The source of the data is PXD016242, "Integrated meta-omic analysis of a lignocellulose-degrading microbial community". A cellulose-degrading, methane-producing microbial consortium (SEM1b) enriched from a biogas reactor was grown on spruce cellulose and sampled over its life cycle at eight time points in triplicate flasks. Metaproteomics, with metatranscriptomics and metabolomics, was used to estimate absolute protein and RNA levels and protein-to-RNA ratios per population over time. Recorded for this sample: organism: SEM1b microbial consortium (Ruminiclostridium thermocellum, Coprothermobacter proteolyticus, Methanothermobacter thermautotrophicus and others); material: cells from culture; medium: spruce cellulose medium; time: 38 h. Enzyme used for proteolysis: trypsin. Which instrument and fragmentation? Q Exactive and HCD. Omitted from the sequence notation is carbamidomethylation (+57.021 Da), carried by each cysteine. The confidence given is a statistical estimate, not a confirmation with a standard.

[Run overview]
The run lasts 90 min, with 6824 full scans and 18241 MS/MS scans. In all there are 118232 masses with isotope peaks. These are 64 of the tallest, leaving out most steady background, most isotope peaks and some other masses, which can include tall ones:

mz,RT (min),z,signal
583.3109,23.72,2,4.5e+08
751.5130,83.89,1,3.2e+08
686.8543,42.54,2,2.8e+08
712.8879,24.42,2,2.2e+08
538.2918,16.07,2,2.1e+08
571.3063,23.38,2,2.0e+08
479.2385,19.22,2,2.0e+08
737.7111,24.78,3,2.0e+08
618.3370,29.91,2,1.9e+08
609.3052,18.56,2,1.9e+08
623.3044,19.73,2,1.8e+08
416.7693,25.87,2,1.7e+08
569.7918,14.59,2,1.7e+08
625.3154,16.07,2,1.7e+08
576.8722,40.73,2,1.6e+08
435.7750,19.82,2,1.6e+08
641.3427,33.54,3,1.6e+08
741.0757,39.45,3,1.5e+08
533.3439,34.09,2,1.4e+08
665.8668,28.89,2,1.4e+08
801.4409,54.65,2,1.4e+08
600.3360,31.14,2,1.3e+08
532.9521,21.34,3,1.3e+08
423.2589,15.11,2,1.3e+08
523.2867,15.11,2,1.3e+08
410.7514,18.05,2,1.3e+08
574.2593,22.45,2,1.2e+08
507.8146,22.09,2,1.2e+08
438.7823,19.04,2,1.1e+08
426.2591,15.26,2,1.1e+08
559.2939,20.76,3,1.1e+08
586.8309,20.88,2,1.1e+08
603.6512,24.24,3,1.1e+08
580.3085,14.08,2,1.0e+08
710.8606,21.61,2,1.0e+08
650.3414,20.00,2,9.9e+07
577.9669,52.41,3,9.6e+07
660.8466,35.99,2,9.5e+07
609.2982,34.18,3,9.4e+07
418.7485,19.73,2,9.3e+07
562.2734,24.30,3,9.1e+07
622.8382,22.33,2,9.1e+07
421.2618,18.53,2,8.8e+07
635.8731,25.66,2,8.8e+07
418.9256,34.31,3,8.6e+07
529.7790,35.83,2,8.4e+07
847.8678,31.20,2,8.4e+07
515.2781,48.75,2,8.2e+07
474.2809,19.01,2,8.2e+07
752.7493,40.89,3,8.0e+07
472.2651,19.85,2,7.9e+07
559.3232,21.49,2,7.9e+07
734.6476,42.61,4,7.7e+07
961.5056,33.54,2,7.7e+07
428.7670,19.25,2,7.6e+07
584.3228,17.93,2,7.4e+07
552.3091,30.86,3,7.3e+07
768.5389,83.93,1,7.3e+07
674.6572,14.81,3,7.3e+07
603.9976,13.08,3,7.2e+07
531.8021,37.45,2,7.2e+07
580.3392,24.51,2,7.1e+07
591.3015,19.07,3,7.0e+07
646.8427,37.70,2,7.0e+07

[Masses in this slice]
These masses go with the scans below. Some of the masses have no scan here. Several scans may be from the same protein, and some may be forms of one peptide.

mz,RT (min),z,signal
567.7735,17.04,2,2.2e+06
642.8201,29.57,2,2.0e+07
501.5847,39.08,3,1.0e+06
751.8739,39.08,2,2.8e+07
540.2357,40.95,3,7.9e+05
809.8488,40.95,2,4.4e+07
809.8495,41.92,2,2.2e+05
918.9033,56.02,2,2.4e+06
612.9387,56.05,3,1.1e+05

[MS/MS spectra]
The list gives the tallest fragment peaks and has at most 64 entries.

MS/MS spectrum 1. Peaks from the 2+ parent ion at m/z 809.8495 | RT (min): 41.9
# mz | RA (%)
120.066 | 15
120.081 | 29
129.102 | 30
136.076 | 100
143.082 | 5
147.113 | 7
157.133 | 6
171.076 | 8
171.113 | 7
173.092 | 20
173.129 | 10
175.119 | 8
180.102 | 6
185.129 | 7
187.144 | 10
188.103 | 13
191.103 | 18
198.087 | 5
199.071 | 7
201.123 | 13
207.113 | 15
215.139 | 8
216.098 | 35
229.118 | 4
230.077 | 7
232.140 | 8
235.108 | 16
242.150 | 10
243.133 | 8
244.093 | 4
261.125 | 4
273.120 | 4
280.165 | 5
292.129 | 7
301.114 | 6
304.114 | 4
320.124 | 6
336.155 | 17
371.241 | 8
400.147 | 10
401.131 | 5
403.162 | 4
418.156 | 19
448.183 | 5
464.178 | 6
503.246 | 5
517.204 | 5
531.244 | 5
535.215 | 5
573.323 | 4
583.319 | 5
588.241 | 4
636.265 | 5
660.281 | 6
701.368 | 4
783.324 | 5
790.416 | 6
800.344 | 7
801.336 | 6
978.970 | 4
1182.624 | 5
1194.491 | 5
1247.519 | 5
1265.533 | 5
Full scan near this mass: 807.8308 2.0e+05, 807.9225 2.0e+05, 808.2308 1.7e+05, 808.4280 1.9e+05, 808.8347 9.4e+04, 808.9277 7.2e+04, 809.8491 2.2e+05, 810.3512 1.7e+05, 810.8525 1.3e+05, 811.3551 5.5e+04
Assigned peaks: 120.07: y1; 191.10: y2; 801.34: y8; 216.10: b2; 418.16: b4; 531.24: b5; 660.28: b6; 1194.49: b12; 1265.53: b13; 173.09: y2-18; 336.16: y3-18; 636.27: y7-18; 783.32: y8-18; 198.09: b2-18; 199.07: b2-17; 400.15: b4-18; 401.13: b4-17; 800.34: b8-18; 1247.52: b13-18; 188.10: a2; 503.25: a5; 201.12: int(DI-28); 207.11: int(AY-28); 215.14: int(IE-28); 229.12: int(DI); 230.08: int(GDG); 235.11: int(AY); 243.13: int(IE); 244.09: int(DGA); 292.13: int(GAY); 301.11: int(GDGA); 304.11: int(TSD); 320.12: int(FGD); 120.08: imm F; 136.08: imm Y
Sequence: NTSDIESAFGDGAYAT, probability 99%
Protein: Extracellular solute-binding protein family 1 (Cthe_1020, A3DE73, Acetivibrio thermocellus)

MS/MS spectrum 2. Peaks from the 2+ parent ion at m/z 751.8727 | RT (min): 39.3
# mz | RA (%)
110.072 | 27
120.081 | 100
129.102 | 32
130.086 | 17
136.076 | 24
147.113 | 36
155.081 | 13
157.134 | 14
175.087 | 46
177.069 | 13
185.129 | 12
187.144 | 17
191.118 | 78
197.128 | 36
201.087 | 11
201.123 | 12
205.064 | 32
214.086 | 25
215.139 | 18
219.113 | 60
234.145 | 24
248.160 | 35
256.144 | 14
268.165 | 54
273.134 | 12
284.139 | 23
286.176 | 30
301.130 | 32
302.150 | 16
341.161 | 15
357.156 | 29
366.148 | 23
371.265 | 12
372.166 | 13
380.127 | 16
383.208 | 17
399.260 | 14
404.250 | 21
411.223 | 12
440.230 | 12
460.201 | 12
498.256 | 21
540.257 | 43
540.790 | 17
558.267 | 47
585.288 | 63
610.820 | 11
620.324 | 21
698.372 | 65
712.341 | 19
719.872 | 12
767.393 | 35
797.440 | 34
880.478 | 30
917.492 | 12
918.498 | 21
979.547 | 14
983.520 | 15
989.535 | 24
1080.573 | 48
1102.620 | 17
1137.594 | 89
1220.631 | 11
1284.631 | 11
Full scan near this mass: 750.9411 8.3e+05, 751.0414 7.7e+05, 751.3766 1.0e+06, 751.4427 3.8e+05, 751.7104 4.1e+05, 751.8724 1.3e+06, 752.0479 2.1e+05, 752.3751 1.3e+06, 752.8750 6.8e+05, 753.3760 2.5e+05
Assigned peaks: 147.11: y1; 248.16: y2; 411.22: y3; 498.26: y4; 585.29: y5; 698.37: y6; 797.44: y7; 983.52: y8; 1080.57: y9; 540.79: y9(2+); 1137.59: y10; 1284.63: y11; 219.11: b2; 366.15: b3; 129.10: y1-18; 130.09: y1-17; 1220.63: y11-64; 302.15: b3-64; 191.12: a2; 719.87: parent-64(2+); 155.08: int(GP); 177.07: int(M(+15.99)G-28); 201.12: int(IS); 205.06: int(M(+15.99)G); 256.14: int(PW-28); 284.14: int(PW); 341.16: int(GPW); 383.21: int(PWV); 440.23: int(GPWV); 120.08: imm F; 136.08: imm Y
Sequence: AFM(+15.99)GPWVISSYTK, probability 99%
Protein: Extracellular solute-binding protein family 1 (Cthe_1020, A3DE73, Acetivibrio thermocellus)

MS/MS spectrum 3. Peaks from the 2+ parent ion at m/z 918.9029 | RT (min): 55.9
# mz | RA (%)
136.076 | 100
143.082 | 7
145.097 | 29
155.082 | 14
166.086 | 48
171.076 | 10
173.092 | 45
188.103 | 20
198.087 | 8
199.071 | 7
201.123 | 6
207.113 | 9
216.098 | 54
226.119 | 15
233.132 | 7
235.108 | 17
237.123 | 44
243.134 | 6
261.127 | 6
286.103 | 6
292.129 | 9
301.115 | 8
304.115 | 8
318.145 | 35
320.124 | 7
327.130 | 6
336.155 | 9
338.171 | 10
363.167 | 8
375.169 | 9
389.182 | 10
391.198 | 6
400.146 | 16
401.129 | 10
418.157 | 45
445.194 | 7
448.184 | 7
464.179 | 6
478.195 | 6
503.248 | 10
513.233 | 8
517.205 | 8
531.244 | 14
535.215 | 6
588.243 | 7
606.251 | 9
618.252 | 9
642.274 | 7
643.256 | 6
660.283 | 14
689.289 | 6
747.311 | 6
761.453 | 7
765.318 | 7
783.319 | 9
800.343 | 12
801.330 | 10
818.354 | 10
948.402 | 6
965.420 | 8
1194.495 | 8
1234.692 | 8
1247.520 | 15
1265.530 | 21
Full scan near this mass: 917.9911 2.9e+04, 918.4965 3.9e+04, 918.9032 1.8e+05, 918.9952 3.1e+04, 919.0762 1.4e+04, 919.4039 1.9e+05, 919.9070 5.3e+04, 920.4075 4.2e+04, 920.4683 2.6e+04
Compared with scan 1, the neutral mass is about 218.11 Da heavier. The peaks in common include scan 1's b2, b4, b5, b6, b12 and b13. Moved by the same mass: that scan's y1 to 338.17 (y3 here).
Assigned peaks: 166.09: y1; 237.12: y2; 338.17: y3; 216.10: b2; 418.16: b4; 531.24: b5; 660.28: b6; 747.31: b7; 818.35: b8; 965.42: b9; 1194.50: b12; 1265.53: b13; 391.20: y4-18; 198.09: b2-18; 199.07: b2-17; 286.10: b3-17; 400.15: b4-18; 401.13: b4-17; 513.23: b5-18; 642.27: b6-18; 643.26: b6-17; 800.34: b8-18; 801.33: b8-17; 948.40: b9-17; 1247.52: b13-18; 188.10: a2; 503.25: a5; 145.10: int(AT-28); 155.08: int(AT-18); 173.09: int(AT); 207.11: int(AY-28); 235.11: int(AY); 243.13: int(IE); 292.13: int(GAY); 301.12: int(GDGA); 304.12: int(TSD); 318.15: int(YAT-18); 320.12: int(FGD); 336.16: int(YAT); 363.17: int(SAFG); 445.19: int(SDIE); 136.08: imm Y
Sequence: NTSDIESAFGDGAYATAF, probability 99%
Protein: Extracellular solute-binding protein family 1 (Cthe_1020, A3DE73, Acetivibrio thermocellus)

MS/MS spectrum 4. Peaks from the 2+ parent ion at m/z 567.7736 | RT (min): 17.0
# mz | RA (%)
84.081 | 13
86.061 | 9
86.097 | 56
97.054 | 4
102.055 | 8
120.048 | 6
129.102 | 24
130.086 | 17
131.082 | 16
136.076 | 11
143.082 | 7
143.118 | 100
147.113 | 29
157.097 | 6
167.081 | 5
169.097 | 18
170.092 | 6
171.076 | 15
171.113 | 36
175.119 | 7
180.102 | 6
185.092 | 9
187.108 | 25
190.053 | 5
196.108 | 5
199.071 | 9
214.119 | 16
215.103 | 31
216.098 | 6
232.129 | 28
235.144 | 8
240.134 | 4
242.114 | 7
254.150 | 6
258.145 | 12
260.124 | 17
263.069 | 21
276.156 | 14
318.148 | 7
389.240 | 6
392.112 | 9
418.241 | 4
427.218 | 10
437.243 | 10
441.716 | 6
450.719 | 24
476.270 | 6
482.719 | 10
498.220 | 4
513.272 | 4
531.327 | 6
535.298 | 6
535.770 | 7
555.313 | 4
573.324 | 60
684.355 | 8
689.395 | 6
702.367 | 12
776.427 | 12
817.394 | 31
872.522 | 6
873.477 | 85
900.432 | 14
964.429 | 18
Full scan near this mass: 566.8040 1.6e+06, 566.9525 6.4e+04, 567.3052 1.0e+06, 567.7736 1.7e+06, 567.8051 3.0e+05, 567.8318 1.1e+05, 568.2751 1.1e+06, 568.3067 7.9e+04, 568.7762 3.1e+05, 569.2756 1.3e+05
Assigned peaks: 147.11: y1; 276.16: y2; 389.24: y3; 476.27: y4; 573.32: y5; 702.37: y6; 817.39: y7; 964.43: y8; 482.72: y8(2+); 171.11: b2; 318.15: b3; 129.10: y1-18; 130.09: y1-17; 258.15: y2-18; 555.31: y5-18; 684.36: y6-18; 900.43: y8-64; 450.72: y8-64(2+); 254.15: b3-64; 498.22: b5-64; 143.12: a2; 535.77: parent-64(2+); 157.10: int(PS-28); 167.08: int(PS-18); 185.09: int(PS); 263.07: int(M(+15.99)D); 392.11: int(M(+15.99)DE); 427.22: int(EPSL); 84.08: imm K-17; 86.10: imm L/I; 102.06: imm E
Sequence: GLM(+15.99)DEPSLEK, probability 99%
Protein: Extracellular solute-binding protein family 1 (Cthe_1020, A3DE73, Acetivibrio thermocellus)

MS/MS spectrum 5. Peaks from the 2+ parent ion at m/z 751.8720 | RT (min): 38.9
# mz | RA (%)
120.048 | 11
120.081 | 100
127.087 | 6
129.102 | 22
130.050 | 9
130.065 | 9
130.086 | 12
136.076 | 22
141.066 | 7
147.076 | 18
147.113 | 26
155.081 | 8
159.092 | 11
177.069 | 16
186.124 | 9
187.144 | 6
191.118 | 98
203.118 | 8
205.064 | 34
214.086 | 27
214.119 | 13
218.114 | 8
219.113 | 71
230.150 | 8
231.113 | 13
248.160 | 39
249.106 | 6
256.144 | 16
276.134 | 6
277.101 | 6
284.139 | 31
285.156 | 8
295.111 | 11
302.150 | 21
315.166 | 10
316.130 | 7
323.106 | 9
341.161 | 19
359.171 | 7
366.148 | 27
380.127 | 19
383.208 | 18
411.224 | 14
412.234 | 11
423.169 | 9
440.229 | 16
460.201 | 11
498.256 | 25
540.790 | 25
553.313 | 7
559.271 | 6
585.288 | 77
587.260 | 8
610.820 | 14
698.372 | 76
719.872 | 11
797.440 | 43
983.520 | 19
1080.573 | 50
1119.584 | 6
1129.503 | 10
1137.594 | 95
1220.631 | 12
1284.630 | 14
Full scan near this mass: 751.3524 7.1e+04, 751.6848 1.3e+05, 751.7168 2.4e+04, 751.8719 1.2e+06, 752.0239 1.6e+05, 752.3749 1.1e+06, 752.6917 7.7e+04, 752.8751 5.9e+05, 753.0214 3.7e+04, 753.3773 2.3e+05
The same precursor as scan 2 and at about the same time. Recurring here: that scan's y5, y6, y7, y8, y9, y9(2+), y10 and y11.
Assigned peaks: 147.11: y1; 248.16: y2; 411.22: y3; 498.26: y4; 585.29: y5; 698.37: y6; 797.44: y7; 983.52: y8; 1080.57: y9; 540.79: y9(2+); 1137.59: y10; 1284.63: y11; 219.11: b2; 366.15: b3; 423.17: b4; 129.10: y1-18; 130.09: y1-17; 230.15: y2-18; 1119.58: y10-18; 1220.63: y11-64; 302.15: b3-64; 359.17: b4-64; 191.12: a2; 719.87: parent-64(2+); 127.09: int(GP-28); 155.08: int(GP); 177.07: int(M(+15.99)G-28); 205.06: int(M(+15.99)G); 256.14: int(PW-28); 284.14: int(PW); 295.11: int(FM(+15.99)); 341.16: int(GPW); 383.21: int(PWV); 440.23: int(GPWV); 120.08: imm F; 136.08: imm Y; 159.09: imm W
Sequence: AFM(+15.99)GPWVISSYTK, probability 99%
Protein: Extracellular solute-binding protein family 1 (Cthe_1020, A3DE73, Acetivibrio thermocellus)

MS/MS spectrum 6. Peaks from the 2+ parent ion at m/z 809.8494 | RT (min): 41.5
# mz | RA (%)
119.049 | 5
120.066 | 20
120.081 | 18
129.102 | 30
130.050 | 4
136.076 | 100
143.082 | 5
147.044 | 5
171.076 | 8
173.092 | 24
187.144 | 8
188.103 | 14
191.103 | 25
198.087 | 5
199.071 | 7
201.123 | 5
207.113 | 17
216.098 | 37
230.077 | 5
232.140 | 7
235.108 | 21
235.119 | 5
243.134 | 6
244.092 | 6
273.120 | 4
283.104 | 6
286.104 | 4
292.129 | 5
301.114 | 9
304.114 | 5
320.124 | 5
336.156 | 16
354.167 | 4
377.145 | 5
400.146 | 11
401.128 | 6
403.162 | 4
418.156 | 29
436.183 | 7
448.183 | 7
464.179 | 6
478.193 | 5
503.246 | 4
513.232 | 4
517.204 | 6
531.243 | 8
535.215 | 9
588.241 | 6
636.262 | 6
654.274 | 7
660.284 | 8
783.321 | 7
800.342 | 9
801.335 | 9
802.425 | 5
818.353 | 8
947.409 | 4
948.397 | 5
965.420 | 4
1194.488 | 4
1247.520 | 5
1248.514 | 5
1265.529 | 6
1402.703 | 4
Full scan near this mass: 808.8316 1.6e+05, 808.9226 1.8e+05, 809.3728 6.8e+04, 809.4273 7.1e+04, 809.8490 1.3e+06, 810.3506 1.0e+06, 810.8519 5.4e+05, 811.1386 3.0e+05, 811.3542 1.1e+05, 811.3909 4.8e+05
Same precursor as scan 1 and at about the same time. The peaks in common include scan 1's b4, b5, b6, b12, b13, y1, y2 and y8.
Assigned peaks: 120.07: y1; 191.10: y2; 354.17: y3; 654.27: y7; 801.34: y8; 216.10: b2; 418.16: b4; 531.24: b5; 660.28: b6; 818.35: b8; 965.42: b9; 1194.49: b12; 1265.53: b13; 173.09: y2-18; 336.16: y3-18; 636.26: y7-18; 198.09: b2-18; 199.07: b2-17; 286.10: b3-17; 400.15: b4-18; 401.13: b4-17; 513.23: b5-18; 800.34: b8-18; 947.41: b9-18; 948.40: b9-17; 1247.52: b13-18; 1248.51: b13-17; 188.10: a2; 503.25: a5; 207.11: int(AY-28); 230.08: int(GDG); 235.11: int(AY); 243.13: int(IE); 244.09: int(DGA); 292.13: int(GAY); 301.11: int(GDGA); 304.11: int(TSD); 320.12: int(FGD); 377.15: int(FGDG); 120.08: imm F; 136.08: imm Y
Sequence: NTSDIESAFGDGAYAT, probability 99%
Protein: Extracellular solute-binding protein family 1 (Cthe_1020, A3DE73, Acetivibrio thermocellus)

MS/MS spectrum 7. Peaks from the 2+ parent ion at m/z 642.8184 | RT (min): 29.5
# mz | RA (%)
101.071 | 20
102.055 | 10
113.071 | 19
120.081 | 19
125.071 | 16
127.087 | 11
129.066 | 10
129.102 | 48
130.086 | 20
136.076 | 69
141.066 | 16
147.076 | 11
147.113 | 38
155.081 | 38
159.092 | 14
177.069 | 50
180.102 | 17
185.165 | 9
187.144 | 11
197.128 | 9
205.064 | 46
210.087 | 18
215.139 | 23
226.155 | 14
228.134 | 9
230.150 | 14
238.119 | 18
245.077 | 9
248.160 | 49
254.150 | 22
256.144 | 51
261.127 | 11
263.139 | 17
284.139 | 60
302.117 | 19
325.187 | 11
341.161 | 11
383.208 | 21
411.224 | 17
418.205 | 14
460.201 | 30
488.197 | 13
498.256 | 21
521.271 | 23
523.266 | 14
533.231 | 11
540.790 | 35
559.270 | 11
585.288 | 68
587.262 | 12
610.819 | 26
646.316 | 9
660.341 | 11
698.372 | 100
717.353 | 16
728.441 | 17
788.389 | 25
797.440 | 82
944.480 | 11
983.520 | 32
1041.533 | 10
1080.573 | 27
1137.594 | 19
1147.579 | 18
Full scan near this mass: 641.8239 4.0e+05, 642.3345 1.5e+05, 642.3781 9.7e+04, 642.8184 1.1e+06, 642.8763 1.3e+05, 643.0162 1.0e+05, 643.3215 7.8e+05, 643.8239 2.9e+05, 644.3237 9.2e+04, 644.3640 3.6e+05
Relative to scan 5, this peptide measures about 218.11 Da lighter. Recurring here: that scan's y4, y5, y6, y7, y8, y9, y9(2+) and y10. Moved by the same mass: that scan's b4 to 205.06 (b2 here).
Assigned peaks: 147.11: y1; 248.16: y2; 411.22: y3; 498.26: y4; 585.29: y5; 698.37: y6; 797.44: y7; 983.52: y8; 1080.57: y9; 540.79: y9(2+); 1137.59: y10; 205.06: b2; 302.12: b3; 488.20: b4; 587.26: b5; 129.10: y1-18; 130.09: y1-17; 230.15: y2-18; 284.14: y5-18(2+); 141.07: b2-64; 238.12: b3-64; 523.27: b5-64; 177.07: a2; 460.20: a4; 559.27: a5; 610.82: parent-64(2+); 127.09: int(GP-28); 155.08: int(GP); 341.16: int(GPW); 383.21: int(PWV); 136.08: imm Y; 159.09: imm W
Sequence: M(+15.99)GPWVISSYTK, probability 99%
Protein: Extracellular solute-binding protein family 1 (Cthe_1020, A3DE73, Acetivibrio thermocellus)

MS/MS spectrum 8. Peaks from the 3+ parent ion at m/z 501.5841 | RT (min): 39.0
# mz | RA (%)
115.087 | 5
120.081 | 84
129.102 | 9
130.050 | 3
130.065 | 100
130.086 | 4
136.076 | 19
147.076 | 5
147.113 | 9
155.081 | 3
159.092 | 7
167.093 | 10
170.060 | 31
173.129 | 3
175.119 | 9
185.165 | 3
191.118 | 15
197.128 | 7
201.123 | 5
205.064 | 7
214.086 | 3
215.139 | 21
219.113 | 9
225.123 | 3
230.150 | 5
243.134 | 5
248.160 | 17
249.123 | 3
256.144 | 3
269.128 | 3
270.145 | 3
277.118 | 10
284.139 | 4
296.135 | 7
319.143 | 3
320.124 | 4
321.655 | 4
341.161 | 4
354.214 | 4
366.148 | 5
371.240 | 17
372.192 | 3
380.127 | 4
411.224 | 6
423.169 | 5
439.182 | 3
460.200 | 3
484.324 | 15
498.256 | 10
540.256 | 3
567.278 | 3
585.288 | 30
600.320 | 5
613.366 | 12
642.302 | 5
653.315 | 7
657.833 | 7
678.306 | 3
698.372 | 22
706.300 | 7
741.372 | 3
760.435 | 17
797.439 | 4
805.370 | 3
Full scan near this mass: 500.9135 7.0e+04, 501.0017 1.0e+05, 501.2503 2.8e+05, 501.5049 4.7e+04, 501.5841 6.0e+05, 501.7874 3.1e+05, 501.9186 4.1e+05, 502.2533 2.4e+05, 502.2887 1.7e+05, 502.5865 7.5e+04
Same neutral mass as scan 2, at another charge and at about the same time. Recurring here: scan 2's b3, y1, y2, y3, y4, y5, y6 and y7.
Assigned peaks: 147.11: y1; 248.16: y2; 411.22: y3; 498.26: y4; 585.29: y5; 698.37: y6; 797.44: y7; 219.11: b2; 366.15: b3; 423.17: b4; 706.30: b6; 805.37: b7; 129.10: y1-18; 130.09: y1-17; 230.15: y2-18; 567.28: y5-18; 284.14: y5-18(2+); 642.30: b6-64; 741.37: b7-64; 191.12: a2; 678.31: a6; 155.08: int(GP); 173.13: int(IS-28); 201.12: int(IS); 205.06: int(M(+15.99)G); 341.16: int(GPW); 439.18: int(SSYT); 120.08: imm F; 136.08: imm Y; 159.09: imm W
Sequence: AFM(+15.99)GPWVISSYTK, probability 99%
Protein: Extracellular solute-binding protein family 1 (Cthe_1020, A3DE73, Acetivibrio thermocellus)

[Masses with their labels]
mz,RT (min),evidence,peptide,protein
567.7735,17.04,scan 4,GLM(+15.99)DEPSLEK,Extracellular solute-binding protein family 1 (A3DE73)
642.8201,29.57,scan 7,M(+15.99)GPWVISSYTK,Extracellular solute-binding protein family 1 (A3DE73)
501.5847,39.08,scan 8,AFM(+15.99)GPWVISSYTK,Extracellular solute-binding protein family 1 (A3DE73)
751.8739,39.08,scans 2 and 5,AFM(+15.99)GPWVISSYTK,Extracellular solute-binding protein family 1 (A3DE73)
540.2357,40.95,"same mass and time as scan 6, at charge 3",NTSDIESAFGDGAYAT,Extracellular solute-binding protein family 1 (A3DE73)
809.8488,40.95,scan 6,NTSDIESAFGDGAYAT,Extracellular solute-binding protein family 1 (A3DE73)
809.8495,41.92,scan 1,NTSDIESAFGDGAYAT,Extracellular solute-binding protein family 1 (A3DE73)
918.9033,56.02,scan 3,NTSDIESAFGDGAYATAF,Extracellular solute-binding protein family 1 (A3DE73)
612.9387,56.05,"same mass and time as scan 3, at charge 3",NTSDIESAFGDGAYATAF,Extracellular solute-binding protein family 1 (A3DE73)

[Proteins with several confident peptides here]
- Scans 1, 2, 3, 4, 5, 6, 7 and 8: 5 peptides of Extracellular solute-binding protein family 1 (Cthe_1020, A3DE73, Acetivibrio thermocellus). These scans cover residues 265-303 of its 459 residues.